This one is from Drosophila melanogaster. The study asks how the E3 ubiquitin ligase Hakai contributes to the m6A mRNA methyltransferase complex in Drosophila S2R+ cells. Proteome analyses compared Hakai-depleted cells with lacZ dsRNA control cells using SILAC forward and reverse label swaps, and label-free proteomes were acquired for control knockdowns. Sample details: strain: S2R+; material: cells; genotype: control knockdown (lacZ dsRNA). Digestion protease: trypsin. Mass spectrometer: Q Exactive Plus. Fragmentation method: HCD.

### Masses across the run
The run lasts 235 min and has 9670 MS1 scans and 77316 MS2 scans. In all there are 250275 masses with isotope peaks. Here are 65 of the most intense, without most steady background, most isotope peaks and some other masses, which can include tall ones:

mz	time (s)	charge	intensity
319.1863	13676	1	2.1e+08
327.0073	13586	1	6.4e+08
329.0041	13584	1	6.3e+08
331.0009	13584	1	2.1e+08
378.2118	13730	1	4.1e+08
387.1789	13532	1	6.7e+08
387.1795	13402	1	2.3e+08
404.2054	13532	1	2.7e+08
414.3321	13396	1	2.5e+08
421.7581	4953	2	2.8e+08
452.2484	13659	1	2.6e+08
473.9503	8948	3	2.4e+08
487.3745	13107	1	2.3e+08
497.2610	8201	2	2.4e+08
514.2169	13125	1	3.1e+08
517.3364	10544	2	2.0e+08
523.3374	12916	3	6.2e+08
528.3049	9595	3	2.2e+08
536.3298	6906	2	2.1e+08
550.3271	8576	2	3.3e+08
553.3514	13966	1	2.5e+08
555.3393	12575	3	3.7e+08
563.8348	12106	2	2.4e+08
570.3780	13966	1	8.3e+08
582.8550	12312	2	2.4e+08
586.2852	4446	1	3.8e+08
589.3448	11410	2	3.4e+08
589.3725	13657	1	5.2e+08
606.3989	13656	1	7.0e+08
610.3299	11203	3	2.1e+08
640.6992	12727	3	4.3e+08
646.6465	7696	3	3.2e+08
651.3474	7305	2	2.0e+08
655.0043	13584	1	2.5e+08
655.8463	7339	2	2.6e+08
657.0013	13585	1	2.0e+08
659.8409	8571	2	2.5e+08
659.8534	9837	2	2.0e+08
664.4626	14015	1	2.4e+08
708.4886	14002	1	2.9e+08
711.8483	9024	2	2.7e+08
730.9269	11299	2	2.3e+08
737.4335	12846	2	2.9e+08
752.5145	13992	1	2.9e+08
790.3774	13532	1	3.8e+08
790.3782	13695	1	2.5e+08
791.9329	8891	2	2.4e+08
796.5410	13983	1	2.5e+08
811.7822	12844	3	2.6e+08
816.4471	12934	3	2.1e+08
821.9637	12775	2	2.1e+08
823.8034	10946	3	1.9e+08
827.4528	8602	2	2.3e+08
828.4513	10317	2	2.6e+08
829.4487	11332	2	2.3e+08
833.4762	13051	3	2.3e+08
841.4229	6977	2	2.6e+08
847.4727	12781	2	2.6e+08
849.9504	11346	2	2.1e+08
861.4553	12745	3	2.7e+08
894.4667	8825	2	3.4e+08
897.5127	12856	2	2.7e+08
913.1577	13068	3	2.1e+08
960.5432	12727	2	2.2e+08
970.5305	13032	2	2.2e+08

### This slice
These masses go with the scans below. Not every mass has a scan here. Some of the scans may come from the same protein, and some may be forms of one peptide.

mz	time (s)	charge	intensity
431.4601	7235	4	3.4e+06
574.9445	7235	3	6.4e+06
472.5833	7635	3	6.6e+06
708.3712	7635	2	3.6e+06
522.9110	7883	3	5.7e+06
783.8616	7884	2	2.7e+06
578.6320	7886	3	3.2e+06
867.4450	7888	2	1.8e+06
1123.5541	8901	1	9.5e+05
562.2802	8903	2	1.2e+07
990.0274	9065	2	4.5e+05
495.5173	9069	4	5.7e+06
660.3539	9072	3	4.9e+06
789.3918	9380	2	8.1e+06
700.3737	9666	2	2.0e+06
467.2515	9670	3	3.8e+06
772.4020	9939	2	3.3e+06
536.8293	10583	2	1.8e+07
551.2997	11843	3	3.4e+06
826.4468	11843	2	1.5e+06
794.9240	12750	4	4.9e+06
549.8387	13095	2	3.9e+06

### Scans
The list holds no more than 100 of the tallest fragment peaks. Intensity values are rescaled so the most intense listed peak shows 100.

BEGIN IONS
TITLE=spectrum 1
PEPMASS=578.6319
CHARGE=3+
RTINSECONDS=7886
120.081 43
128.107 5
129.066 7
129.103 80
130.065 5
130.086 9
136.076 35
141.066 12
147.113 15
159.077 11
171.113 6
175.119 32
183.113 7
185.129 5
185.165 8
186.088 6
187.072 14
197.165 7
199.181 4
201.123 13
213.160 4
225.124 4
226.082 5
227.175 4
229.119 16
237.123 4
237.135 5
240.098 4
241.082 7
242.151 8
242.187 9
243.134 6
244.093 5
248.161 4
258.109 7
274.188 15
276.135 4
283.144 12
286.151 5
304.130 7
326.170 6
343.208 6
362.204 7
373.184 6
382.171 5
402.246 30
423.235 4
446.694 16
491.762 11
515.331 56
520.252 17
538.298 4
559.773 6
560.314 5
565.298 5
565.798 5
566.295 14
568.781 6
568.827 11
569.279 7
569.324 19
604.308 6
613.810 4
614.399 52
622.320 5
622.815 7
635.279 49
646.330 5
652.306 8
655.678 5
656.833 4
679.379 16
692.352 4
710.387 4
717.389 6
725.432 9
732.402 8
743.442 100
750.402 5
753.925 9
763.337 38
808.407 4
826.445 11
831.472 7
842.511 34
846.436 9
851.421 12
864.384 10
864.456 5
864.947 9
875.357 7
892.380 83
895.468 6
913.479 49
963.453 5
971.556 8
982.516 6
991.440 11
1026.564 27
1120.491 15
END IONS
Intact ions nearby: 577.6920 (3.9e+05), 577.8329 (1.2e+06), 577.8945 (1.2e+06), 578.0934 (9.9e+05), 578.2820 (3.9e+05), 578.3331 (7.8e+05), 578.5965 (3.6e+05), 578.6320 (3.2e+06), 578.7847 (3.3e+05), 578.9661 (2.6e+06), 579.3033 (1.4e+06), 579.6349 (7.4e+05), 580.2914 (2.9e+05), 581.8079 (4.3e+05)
Assignment: RESFDQEVEVLQVR (confident, 99%)
Identified fragments: 120.081 immonium F; 175.119 y1; 185.165 internal VL-CO; 201.123 internal EV-CO; 213.160 internal VL; 229.119 internal EV; 240.098 internal QE-H2O; 242.151 internal LQ; 244.093 internal DQ; 258.109 internal QE; 274.188 y2; 286.151 b2; 373.184 b3; 382.171 b6++; 402.246 y3; 446.694 b7++; 515.331 y4; 520.252 b4; 614.399 y5; 635.279 b5; 725.432 y6-H2O; 743.442 y6; 763.337 b6; 842.511 y7; 864.384 a7; 875.357 b7-NH3; 892.380 b7; 971.556 y8; 1120.491 b9

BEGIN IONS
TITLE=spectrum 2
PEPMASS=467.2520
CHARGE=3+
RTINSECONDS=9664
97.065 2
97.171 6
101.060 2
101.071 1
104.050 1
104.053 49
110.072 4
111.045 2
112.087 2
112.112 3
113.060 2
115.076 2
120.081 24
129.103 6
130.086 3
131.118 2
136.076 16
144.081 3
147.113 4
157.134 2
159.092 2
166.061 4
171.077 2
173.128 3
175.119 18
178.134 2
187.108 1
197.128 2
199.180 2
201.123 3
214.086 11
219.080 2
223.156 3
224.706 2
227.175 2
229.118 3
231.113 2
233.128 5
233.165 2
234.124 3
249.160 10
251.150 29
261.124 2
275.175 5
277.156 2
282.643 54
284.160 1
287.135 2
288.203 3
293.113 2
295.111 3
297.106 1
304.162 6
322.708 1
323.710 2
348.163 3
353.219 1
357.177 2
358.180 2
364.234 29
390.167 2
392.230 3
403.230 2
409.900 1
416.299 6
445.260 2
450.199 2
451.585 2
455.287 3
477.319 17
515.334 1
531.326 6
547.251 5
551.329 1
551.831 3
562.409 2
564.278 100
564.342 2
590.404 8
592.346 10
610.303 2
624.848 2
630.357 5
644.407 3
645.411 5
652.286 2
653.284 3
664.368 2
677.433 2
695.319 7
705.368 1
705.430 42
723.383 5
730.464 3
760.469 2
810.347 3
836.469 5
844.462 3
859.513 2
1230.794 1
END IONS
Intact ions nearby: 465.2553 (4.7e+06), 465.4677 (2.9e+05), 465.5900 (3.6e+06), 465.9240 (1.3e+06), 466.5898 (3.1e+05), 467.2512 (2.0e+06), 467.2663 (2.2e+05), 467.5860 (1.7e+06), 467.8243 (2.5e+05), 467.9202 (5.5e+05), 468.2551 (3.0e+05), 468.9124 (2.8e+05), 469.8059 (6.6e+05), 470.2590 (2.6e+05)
Assignment: LHLLLDMPYER (confident, 99%)
Identified fragments: 104.053 immonium M; 110.072 immonium H; 112.087 immonium R-NH3; 136.076 immonium Y; 175.119 y1; 199.180 internal LL-CO; 201.123 internal LD-CO; 223.156 a2; 227.175 internal LL; 229.118 internal LD; 233.128 internal PY-CO; 251.150 b2; 261.124 internal PY; 282.643 y4++; 287.135 y2-NH3; 293.113 internal YE; 304.162 y2; 348.163 y5++; 353.219 b6++; 364.234 b3; 390.167 internal PYE; 450.199 y3-NH3; 455.287 internal LLLD; 477.319 b4; 547.251 y4-NH3; 562.409 a5; 564.278 y4; 590.404 b5; 677.433 a6; 695.319 y5; 705.430 b6; 810.347 y6; 836.469 b7

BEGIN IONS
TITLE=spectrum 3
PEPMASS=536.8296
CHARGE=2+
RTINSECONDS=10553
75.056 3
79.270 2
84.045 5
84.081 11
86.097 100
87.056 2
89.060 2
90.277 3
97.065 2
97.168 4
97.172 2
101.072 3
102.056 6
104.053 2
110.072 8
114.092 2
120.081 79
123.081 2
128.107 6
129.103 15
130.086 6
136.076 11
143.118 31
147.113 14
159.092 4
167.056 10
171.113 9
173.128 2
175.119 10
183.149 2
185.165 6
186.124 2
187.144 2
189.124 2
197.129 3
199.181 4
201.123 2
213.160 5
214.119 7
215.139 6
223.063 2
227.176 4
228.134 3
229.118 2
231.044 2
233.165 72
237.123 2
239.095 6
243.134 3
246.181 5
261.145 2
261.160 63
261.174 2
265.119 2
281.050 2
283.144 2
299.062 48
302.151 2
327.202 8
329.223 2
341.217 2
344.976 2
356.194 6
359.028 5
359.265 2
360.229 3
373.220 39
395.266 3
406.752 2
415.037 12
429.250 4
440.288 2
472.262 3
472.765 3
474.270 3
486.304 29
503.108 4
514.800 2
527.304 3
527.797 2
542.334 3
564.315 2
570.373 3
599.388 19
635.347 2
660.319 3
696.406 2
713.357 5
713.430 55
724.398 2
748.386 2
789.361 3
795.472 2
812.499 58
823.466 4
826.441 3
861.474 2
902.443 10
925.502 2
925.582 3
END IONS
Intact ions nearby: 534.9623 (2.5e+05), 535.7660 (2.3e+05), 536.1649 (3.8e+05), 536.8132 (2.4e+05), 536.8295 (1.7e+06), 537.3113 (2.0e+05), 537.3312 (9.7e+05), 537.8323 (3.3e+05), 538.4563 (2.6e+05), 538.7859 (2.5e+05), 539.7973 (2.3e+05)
Assignment: FLVNLLPTR (confident, 99%)
Identified fragments: 86.097 immonium L/I; 87.056 immonium N; 120.081 immonium F; 175.119 y1; 185.165 internal LV-CO; 186.124 internal VN-CO; 199.181 internal LL-CO; 213.160 internal LV; 214.119 internal VN; 227.176 internal LL; 228.134 internal NL; 233.165 a2; 261.160 b2; 327.202 internal LVN; 341.217 internal NLL; 356.194 y3-NH3; 360.229 b3; 373.220 y3; 406.752 y7++; 440.288 internal LVNL; 474.270 b4; 486.304 y4; 599.388 y5; 696.406 y6-NH3; 713.430 y6; 795.472 y7-NH3; 812.499 y7; 925.582 y8

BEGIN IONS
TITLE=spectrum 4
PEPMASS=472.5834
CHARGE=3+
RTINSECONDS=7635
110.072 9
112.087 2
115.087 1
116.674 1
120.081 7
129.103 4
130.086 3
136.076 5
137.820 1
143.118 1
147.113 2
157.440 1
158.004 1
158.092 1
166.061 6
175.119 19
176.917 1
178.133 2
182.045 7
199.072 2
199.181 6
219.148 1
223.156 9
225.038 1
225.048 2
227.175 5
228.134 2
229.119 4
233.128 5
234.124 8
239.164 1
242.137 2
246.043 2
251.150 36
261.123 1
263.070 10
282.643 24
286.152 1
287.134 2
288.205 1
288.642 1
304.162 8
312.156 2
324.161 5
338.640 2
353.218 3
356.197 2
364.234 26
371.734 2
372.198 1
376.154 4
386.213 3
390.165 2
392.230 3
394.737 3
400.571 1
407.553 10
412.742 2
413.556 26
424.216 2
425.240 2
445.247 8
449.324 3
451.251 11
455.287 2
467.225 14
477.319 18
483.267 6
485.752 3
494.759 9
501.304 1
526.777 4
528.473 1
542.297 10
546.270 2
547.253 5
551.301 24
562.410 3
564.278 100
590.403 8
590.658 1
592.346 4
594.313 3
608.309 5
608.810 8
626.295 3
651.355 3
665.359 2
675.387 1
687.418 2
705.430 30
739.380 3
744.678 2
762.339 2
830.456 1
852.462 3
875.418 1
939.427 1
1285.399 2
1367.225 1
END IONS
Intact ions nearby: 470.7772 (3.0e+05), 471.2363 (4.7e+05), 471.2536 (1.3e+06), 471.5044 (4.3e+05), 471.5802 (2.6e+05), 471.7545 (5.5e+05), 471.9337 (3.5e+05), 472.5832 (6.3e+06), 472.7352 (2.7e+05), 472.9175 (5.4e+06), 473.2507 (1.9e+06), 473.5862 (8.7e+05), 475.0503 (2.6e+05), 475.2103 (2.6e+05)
Compared with scan 2, this peptide measures about 15.99 Da heavier. Shared peaks include that scan's b4, b5, b6, b6++, y1, y2, y4 and y4++. Moved by the same mass: that scan's b7 to 852.462.
Assignment: LHLLLDM(ox)PYER (confident, 99%)
Identified fragments: 110.072 immonium H; 112.087 immonium R-NH3; 136.076 immonium Y; 158.092 y1-NH3; 175.119 y1; 199.181 internal LL-CO; 223.156 a2; 227.175 internal LL; 229.119 internal LD; 233.128 internal PY-CO; 239.164 b4++; 251.150 b2; 261.123 internal PY; 263.070 internal DM(ox); 282.643 y4++; 286.152 y2-H2O; 287.134 y2-NH3; 304.162 y2; 353.218 b6++; 364.234 b3; 376.154 internal LDM(ox); 390.165 internal PYE; 449.324 a4; 451.251 precursor-CH4SO+++; 455.287 internal LLLD; 467.225 y3; 477.319 b4; 546.270 y4-H2O; 547.253 y4-NH3; 562.410 a5; 564.278 y4; 590.403 b5; 687.418 b6-H2O; 705.430 b6; 762.339 y6-CH4SO; 852.462 b7; 939.427 y7

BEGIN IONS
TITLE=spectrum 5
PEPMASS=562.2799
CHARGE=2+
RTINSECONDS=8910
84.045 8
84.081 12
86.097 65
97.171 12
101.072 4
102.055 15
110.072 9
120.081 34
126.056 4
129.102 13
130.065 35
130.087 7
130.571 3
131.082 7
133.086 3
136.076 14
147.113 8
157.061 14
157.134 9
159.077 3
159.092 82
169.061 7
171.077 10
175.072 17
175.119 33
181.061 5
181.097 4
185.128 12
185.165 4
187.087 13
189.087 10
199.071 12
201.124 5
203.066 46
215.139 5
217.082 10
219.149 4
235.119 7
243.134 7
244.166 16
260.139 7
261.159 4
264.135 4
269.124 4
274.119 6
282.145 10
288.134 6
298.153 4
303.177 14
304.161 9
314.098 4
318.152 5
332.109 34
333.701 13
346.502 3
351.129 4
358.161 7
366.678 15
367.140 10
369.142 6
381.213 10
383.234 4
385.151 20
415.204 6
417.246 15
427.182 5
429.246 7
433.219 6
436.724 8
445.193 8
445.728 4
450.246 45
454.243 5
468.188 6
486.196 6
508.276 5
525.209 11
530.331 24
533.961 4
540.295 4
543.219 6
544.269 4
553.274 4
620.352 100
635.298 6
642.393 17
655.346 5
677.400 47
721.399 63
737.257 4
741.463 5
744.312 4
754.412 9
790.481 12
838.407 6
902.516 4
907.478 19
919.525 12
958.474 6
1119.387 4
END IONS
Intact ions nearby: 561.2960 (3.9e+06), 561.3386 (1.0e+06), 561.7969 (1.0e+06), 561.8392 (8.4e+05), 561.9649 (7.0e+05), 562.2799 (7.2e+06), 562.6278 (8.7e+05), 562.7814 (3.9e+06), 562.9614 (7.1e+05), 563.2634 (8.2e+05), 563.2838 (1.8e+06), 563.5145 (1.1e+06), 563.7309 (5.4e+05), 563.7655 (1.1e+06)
Assignment: ESWTGLFQR (confident, 99%)
Identified fragments: 84.045 immonium E-H2O; 86.097 immonium L/I; 101.072 immonium Q; 102.055 a1; 120.081 immonium F; 131.082 internal TG-CO; 159.077 internal TG; 159.092 immonium W; 175.119 y1; 189.087 a2; 199.071 b2-H2O; 217.082 b2; 260.139 internal WT-CO; 261.159 internal LF; 274.119 internal SW; 288.134 internal WT; 303.177 y2; 385.151 b3-H2O; 433.219 y3-NH3; 445.728 y7-NH3++; 450.246 y3; 454.243 y7++; 486.196 b4-H2O; 543.219 b5-H2O; 553.274 precursor-H2O++; 620.352 y5; 721.399 y6; 907.478 y7
Likely co-fragmented peptide: SDELFLIER, charge 2, m/z 561.30; its peaks: 203.066 b2; 304.161 y2; 332.109 b3; 417.246 y3; 445.193 b4; 530.331 y4; 677.400 y5; 790.481 y6; 919.525 y7

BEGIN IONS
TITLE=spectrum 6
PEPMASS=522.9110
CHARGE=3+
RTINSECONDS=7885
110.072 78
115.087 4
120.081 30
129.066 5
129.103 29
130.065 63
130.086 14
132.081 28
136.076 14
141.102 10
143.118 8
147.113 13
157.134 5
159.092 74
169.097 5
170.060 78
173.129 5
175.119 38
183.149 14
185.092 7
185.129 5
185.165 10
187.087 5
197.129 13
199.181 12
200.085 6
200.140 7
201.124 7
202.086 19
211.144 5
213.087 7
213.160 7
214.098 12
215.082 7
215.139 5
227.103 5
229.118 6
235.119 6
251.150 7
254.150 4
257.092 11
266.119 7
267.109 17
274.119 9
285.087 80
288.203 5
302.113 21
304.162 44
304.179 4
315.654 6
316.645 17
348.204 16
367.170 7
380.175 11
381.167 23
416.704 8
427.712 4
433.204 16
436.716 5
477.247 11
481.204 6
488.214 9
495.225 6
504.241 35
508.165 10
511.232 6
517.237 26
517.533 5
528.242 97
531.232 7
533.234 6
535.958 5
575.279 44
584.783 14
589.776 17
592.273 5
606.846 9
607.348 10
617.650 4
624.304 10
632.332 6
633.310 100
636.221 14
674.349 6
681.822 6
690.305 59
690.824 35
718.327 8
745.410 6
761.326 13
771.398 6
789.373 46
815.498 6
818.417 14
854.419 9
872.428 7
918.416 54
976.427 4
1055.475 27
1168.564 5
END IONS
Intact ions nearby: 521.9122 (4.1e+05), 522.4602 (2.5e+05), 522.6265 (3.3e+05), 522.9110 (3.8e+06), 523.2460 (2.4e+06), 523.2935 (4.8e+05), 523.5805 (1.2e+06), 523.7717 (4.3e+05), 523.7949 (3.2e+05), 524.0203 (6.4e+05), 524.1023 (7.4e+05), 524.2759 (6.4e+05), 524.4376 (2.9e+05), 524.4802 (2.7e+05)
Assignment: WDPLHEVDAAEER (confident, 99%)
Identified fragments: 110.072 immonium H; 159.092 immonium W; 175.119 y1; 183.149 internal PL-CO; 185.092 internal DP-CO; 201.124 internal EV-CO; 211.144 internal PL; 213.087 internal DP; 229.118 internal EV; 251.150 internal LH; 267.109 internal HE; 274.119 a2; 302.113 b2; 304.162 y2; 348.204 internal PLH; 433.204 y3; 477.247 internal PLHE; 481.204 internal HEVD; 504.241 y4; 517.237 precursor-NH3+++; 528.242 y9++; 575.279 y5; 584.783 y10++; 624.304 y11-H2O++; 633.310 y11++; 681.822 y12-H2O++; 690.305 y6; 690.824 y12++; 789.373 y7; 918.416 y8; 1055.475 y9; 1168.564 y10

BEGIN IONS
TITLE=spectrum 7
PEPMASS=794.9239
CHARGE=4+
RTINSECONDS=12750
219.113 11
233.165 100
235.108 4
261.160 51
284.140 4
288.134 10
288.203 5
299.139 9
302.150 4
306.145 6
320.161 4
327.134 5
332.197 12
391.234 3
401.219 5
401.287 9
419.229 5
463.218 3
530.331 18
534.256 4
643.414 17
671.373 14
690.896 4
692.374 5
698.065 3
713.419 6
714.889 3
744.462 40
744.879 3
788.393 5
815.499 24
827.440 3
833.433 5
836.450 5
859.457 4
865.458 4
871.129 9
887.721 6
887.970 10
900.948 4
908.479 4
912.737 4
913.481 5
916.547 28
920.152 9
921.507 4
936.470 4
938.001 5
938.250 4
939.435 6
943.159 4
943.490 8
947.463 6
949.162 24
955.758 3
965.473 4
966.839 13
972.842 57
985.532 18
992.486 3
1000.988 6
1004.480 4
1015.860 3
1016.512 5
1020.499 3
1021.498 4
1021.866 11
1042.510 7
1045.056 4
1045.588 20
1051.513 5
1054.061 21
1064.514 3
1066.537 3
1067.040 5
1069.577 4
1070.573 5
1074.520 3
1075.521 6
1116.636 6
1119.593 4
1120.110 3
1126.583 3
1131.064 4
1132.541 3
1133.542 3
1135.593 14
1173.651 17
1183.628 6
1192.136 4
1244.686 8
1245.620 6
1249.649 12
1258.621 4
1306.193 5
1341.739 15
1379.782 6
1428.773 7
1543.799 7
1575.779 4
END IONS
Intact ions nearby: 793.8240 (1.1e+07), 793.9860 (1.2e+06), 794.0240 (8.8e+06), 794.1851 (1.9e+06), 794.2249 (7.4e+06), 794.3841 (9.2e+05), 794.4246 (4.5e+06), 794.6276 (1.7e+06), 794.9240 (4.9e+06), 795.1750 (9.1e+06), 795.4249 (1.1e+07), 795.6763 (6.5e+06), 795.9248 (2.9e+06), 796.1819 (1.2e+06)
Assignment: LFASFIDLYHGAGLKDSPAGAETATLELLR (confident, 99%)
Identified fragments: 219.113 internal FA; 233.165 a2; 235.108 internal SF; 261.160 b2; 288.134 internal FAS-H2O; 288.203 y2; 306.145 internal FAS; 332.197 b3; 391.234 a4; 401.219 b4-H2O; 401.287 y3; 419.229 b4; 463.218 internal SFID; 530.331 y4; 643.414 y5; 671.373 y13++; 714.889 y14++; 744.462 y6; 815.499 y7; 827.440 y16-H2O++; 833.433 y24+++; 836.450 y16++; 871.129 y25+++; 916.547 y8; 920.152 y26+++; 921.507 y18++; 949.162 y27+++; 972.842 y28+++; 985.532 y20++; 1021.866 y29+++; 1045.056 y21-H2O++; 1045.588 y9; 1054.061 y21++; 1066.537 b21++; 1067.040 b21++ M+1; 1116.636 y10; 1126.583 y22-H2O++; 1131.064 b22++; 1135.593 y22++; 1173.651 y11; 1183.628 y23-NH3++; 1192.136 y23++; 1244.686 y12; 1249.649 y24++; 1258.621 b25-H2O++; 1306.193 y25++; 1341.739 y13; 1428.773 y14; 1543.799 y15

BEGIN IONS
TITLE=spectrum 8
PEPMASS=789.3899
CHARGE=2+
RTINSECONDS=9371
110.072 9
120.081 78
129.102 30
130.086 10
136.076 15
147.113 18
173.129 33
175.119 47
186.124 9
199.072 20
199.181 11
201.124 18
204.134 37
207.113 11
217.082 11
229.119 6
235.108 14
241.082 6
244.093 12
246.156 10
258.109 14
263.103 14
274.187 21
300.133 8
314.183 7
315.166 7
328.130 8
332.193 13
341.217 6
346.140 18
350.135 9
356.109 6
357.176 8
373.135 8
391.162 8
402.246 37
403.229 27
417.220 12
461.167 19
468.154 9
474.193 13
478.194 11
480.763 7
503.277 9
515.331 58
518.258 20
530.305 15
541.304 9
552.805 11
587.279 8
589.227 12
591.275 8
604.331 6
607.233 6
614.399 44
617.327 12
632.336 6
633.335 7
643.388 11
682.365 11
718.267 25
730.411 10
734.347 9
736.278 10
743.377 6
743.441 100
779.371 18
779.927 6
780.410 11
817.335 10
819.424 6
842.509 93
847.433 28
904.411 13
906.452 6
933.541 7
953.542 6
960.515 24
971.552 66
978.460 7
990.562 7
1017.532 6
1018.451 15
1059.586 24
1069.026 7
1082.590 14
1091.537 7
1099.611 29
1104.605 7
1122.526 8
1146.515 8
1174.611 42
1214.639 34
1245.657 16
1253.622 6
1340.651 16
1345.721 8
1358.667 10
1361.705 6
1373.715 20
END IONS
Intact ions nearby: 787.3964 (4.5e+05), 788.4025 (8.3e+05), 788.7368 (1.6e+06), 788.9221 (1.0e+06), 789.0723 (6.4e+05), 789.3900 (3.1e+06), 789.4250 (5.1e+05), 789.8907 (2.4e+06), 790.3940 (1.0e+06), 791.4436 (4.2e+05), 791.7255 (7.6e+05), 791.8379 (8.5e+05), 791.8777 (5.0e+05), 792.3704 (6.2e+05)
Against scan 1, this peptide measures about 156.11 Da lighter. Shared peaks include scan 1's y1, y2, y3, y4, y5, y6, y7 and y8. Shifted by that mass: that scan's b3 to 217.082 (b2 here), b6 to 607.233 (b5 here), b7 to 736.278 (b6 here).
Assignment: ESFDQEVEVLQVR (fairly confident, 90%)
Identified fragments: 120.081 immonium F; 175.119 y1; 199.072 b2-H2O; 201.124 internal EV-CO; 207.113 internal SF-CO; 217.082 b2; 229.119 internal EV; 235.108 internal SF; 244.093 internal DQ; 258.109 internal QE; 263.103 internal FD; 274.187 y2; 341.217 internal VLQ; 346.140 b3-H2O; 350.135 internal SFD; 357.176 internal QEV; 373.135 internal DQE; 391.162 internal FDQ; 402.246 y3; 461.167 b4-H2O; 478.194 internal SFDQ; 515.331 y4; 541.304 y9-H2O++; 589.227 b5-H2O; 607.233 b5; 614.399 y5; 718.267 b6-H2O; 736.278 b6; 743.441 y6; 817.335 b7-H2O; 842.509 y7; 953.542 y8-H2O; 971.552 y8; 1082.590 y9-NH3; 1099.611 y9; 1214.639 y10; 1361.705 y11

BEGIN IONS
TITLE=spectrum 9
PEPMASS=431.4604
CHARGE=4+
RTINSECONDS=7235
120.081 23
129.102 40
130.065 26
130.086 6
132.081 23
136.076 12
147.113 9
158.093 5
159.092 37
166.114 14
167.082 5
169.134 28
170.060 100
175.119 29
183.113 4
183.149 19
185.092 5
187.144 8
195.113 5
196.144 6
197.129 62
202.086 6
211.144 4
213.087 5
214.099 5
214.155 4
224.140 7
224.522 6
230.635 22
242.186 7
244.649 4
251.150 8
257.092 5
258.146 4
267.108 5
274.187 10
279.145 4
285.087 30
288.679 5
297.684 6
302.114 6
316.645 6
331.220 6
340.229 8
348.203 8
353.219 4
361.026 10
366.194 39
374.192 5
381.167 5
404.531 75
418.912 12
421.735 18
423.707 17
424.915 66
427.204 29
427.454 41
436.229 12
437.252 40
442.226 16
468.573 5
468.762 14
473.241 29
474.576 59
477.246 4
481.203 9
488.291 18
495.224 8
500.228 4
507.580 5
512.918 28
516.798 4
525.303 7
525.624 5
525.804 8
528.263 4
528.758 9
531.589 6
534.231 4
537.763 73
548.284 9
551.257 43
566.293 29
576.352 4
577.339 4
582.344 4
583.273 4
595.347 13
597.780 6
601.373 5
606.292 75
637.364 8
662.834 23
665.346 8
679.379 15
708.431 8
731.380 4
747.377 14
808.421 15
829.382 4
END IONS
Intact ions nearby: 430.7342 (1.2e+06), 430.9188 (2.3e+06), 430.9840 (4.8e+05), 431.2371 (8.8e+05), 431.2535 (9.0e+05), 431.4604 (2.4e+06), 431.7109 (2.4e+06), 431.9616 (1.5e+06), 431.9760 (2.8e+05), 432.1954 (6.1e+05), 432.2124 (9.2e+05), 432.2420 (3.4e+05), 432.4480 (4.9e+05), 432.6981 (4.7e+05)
Relative to scan 6, this peptide measures about 156.10 Da heavier. Shared peaks include that scan's b2 and y1. Moved by the same mass, divided by the ion's charge: that scan's y5 to 731.380 (y6 here), y9++ to 606.292 (y10++ here), y10++ to 662.834 (y11++ here).
Assignment: WDPLHEVDAAEERR (confident, 99%)
Identified fragments: 158.093 y1-NH3; 159.092 immonium W; 166.114 y2++; 175.119 y1; 230.635 y3++; 302.114 b2; 331.220 y2; 348.203 internal PLH; 366.194 y6++; 404.531 y10+++; 423.707 y7++; 427.204 precursor-NH3++++; 427.454 precursor-NH3++++ M+1; 442.226 y11+++; 473.241 y8++; 474.576 y12+++; 477.246 internal PLHE; 481.203 internal HEVD; 512.918 y13+++; 528.758 y9-H2O++; 537.763 y9++; 597.780 y10-NH3++; 606.292 y10++; 662.834 y11++; 731.380 y6; 829.382 y7-NH3

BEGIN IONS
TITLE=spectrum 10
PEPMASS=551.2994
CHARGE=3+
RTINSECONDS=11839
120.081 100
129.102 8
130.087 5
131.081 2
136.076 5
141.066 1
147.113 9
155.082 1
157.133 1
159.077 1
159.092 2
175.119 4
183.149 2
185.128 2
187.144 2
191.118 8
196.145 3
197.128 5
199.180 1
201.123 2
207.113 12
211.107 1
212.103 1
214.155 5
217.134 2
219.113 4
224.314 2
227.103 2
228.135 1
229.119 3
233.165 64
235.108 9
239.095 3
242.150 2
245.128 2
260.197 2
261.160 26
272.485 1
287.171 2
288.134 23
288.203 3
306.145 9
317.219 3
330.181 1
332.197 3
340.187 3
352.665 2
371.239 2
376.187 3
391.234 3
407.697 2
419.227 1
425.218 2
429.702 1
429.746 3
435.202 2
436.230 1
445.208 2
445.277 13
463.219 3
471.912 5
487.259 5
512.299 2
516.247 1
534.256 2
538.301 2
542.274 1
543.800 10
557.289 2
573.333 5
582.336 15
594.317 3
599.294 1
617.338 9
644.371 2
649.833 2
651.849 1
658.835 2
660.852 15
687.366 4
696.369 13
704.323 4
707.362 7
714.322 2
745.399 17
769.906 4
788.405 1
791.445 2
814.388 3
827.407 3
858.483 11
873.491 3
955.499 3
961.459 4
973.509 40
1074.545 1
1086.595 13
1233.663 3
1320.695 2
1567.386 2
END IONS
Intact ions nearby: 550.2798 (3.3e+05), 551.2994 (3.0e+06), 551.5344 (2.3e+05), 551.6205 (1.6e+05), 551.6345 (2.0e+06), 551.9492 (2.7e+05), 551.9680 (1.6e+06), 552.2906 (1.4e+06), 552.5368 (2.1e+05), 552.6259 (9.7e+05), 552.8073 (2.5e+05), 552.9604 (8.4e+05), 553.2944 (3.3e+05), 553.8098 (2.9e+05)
Relative to scan 7, this peptide measures about 1524.79 Da lighter. Recurring here: that scan's b2, b3 and b4. Moved by the same mass, divided by the ion's charge: scan 7's y23++ to 429.746 (y8++ here), y24++ to 487.259 (y9++ here), y25++ to 543.800 (y10++ here).
Assignment: LFASFIDLYHGAGLK (confident, 99%)
Identified fragments: 120.081 immonium F; 129.102 y1-H2O; 130.087 y1-NH3; 131.081 internal AS-CO; 136.076 immonium Y; 141.066 internal AS-H2O; 147.113 y1; 159.077 internal AS; 191.118 internal FA-CO; 201.123 internal ID-CO; 207.113 internal SF-CO; 219.113 internal FA; 229.119 internal ID; 233.165 a2; 235.108 internal SF; 242.150 internal AGL; 260.197 y2; 261.160 b2; 288.134 internal FAS-H2O; 306.145 internal FAS; 317.219 y3; 332.197 b3; 376.187 internal FID; 391.234 a4; 419.227 b4; 429.746 y8++; 445.277 y5; 463.219 internal SFID; 487.259 y9++; 543.800 y10++; 582.336 y6; 617.338 y11++; 651.849 y12-H2O++; 660.852 y12++; 687.366 y13-H2O++; 696.369 y13++; 745.399 y7; 769.906 y14++; 858.483 y8; 955.499 y9-H2O; 973.509 y9; 1086.595 y10; 1233.663 y11; 1320.695 y12

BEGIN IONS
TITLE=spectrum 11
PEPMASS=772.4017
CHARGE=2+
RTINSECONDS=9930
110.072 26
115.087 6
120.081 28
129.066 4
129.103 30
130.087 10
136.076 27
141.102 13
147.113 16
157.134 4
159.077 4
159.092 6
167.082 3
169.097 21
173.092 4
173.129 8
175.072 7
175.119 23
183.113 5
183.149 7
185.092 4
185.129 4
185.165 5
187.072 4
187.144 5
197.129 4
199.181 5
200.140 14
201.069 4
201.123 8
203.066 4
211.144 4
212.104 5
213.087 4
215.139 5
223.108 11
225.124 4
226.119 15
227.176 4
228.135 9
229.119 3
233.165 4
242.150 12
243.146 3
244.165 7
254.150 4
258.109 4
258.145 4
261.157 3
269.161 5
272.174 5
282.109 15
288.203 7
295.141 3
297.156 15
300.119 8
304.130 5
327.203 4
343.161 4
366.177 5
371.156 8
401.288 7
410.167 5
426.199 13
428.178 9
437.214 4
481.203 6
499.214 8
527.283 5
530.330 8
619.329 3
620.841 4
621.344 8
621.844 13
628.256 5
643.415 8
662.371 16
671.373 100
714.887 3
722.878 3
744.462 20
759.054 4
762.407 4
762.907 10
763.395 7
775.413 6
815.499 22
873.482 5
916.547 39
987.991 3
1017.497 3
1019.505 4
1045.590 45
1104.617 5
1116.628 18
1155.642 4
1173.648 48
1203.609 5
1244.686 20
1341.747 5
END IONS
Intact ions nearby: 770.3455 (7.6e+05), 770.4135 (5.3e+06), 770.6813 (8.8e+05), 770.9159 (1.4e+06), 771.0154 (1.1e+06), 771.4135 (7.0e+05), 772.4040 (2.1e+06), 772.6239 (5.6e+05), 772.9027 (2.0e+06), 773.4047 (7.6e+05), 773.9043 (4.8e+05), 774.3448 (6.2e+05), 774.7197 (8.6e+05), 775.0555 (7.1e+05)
Relative to scan 7, this peptide measures about 1632.88 Da lighter. Recurring here: that scan's y8, y9, y10, y11, y12, y13, y13++ and y14++.
Assignment: DSPAGAETATLELLR (confident, 99%)
Identified fragments: 129.066 internal AG; 141.102 internal PA-CO; 167.082 internal SP-H2O; 169.097 internal PA; 173.092 internal TA; 175.072 a2; 175.119 y1; 185.092 internal SP; 187.144 internal TL-CO; 197.129 internal TL-H2O; 199.181 internal LL-CO; 203.066 b2; 215.139 internal TL; 226.119 internal PAG; 227.176 internal LL; 258.109 internal GAE; 282.109 b3-H2O; 288.203 y2; 297.156 internal PAGA; 300.119 b3; 343.161 a4; 371.156 b4; 401.288 y3; 410.167 b5-H2O; 426.199 internal PAGAE; 428.178 b5; 481.203 b6-H2O; 499.214 b6; 530.330 y4; 628.256 b7; 643.415 y5; 662.371 y13-H2O++; 671.373 y13++; 714.887 y14++; 744.462 y6; 763.395 precursor-H2O++; 815.499 y7; 916.547 y8; 1045.590 y9; 1116.628 y10; 1155.642 y11-H2O; 1173.648 y11; 1244.686 y12; 1341.747 y13

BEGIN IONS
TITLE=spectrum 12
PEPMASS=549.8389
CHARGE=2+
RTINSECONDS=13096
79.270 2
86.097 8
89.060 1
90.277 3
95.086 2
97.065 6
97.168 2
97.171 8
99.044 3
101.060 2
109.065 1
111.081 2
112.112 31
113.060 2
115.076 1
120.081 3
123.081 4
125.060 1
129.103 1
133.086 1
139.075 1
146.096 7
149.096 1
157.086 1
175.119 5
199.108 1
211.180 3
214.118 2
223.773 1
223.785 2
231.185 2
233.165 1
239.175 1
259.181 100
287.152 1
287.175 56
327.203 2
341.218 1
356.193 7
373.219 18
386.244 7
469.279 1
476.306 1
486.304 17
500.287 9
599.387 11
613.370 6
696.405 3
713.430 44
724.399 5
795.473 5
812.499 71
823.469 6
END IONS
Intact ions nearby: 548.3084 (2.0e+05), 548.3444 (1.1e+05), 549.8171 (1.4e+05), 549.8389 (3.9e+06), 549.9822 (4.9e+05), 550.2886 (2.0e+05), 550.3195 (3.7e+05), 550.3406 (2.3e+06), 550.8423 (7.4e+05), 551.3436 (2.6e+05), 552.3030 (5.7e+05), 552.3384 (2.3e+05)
Against scan 3, the neutral mass is about 26.02 Da heavier. Shared peaks include scan 3's y1, y3, y4, y5, y6 and y7. Moved by the same mass: that scan's b2 to 287.175, b3 to 386.244, b4 to 500.287.
Assignment: (+26)-FLVNLLPTR (leaning, 75%)
Identified fragments: 86.097 immonium L/I; 120.081 immonium F; 146.096 a1; 175.119 y1; 199.108 internal PT; 214.118 internal VN; 259.181 a2; 287.175 b2; 327.203 internal LVN; 341.218 internal NLL; 356.193 y3-NH3; 373.219 y3; 386.244 b3; 469.279 y4-NH3; 486.304 y4; 500.287 b4; 599.387 y5; 613.370 b5; 696.405 y6-NH3; 713.430 y6; 795.473 y7-NH3; 812.499 y7

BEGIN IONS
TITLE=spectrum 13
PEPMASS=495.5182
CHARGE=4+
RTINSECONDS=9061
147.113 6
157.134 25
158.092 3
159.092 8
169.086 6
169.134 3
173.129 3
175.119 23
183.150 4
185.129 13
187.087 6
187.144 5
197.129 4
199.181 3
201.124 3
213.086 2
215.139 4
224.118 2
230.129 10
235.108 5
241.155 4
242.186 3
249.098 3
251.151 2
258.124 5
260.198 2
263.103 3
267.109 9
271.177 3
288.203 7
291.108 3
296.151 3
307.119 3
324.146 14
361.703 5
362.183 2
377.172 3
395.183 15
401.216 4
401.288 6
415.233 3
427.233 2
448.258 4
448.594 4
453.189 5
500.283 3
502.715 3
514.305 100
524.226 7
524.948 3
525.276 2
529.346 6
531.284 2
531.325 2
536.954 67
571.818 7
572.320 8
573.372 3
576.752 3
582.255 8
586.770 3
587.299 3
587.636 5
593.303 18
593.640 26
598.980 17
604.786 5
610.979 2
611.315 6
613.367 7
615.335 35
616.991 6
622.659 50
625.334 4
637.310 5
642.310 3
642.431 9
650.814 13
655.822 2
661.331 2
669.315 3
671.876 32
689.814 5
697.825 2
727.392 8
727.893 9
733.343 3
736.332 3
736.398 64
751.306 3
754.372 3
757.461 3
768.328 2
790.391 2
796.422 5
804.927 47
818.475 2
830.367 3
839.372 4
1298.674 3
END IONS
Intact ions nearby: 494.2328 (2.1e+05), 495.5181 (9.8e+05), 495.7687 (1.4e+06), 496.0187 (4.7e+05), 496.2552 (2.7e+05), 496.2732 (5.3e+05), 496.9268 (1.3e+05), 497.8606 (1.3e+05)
Assignment: IAWHELSDNRDLGAIIR (confident, 99%)
Identified fragments: 157.134 a2; 158.092 y1-NH3; 159.092 immonium W; 173.129 internal LS-CO; 175.119 y1; 185.129 b2; 201.124 internal LS; 230.129 internal AW-CO; 249.098 internal HE-H2O; 258.124 internal AW; 267.109 internal HE; 271.177 y2-NH3; 288.203 y2; 296.151 internal WH-CO; 324.146 internal WH; 395.183 internal AWH; 401.288 y3; 448.258 y12+++; 448.594 y12+++ M+1; 453.189 internal WHE; 514.305 y9++; 524.226 internal AWHE; 529.346 y5; 536.954 y14+++; 571.818 y10++; 572.320 y10++ M+1; 598.980 y15+++; 615.335 y11++; 622.659 y16+++; 637.310 b5; 642.431 y6; 669.315 b11++; 671.876 y12++; 727.392 y13-H2O++; 727.893 y13-H2O++ M+1; 736.398 y13++; 754.372 b13++; 757.461 y7; 796.422 y14-NH3++; 804.927 y14++

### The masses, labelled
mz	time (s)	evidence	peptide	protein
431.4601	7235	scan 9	WDPLHEVDAAEERR	psidin
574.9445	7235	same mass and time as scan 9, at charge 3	WDPLHEVDAAEERR	psidin
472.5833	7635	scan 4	LHLLLDM(ox)PYER	psidin
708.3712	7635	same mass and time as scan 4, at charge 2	LHLLLDM(ox)PYER	psidin
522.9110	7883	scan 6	WDPLHEVDAAEER	psidin
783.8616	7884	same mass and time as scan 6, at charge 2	WDPLHEVDAAEER	psidin
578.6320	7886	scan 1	RESFDQEVEVLQVR	psidin
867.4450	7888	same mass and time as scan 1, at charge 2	RESFDQEVEVLQVR	psidin
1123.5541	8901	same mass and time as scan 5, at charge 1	ESWTGLFQR	psidin
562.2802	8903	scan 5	ESWTGLFQR	psidin
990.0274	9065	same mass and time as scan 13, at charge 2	IAWHELSDNRDLGAIIR	psidin
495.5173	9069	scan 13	IAWHELSDNRDLGAIIR	psidin
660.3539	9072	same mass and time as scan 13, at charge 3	IAWHELSDNRDLGAIIR	psidin
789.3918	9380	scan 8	ESFDQEVEVLQVR	psidin
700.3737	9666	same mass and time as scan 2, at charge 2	LHLLLDMPYER	psidin
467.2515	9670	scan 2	LHLLLDMPYER	psidin
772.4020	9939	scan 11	DSPAGAETATLELLR	psidin
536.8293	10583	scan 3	FLVNLLPTR	psidin
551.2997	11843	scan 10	LFASFIDLYHGAGLK	psidin
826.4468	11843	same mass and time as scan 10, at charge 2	LFASFIDLYHGAGLK	psidin
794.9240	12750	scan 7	LFASFIDLYHGAGLKDSPAGAETATLELLR	psidin
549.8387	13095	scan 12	(+26)-FLVNLLPTR (uncertain)	psidin, if the peptide is right

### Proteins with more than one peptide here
- Scans 1, 2, 3, 4, 5, 6, 7, 8, 9, 10, 11 and 13: 11 peptides of Phagocyte signaling-impaired protein (psidin, Q9VDQ7). These scans cover residues 634-677, 683-721 and 734-753 of its 948 residues. Scan 12 may belong here too.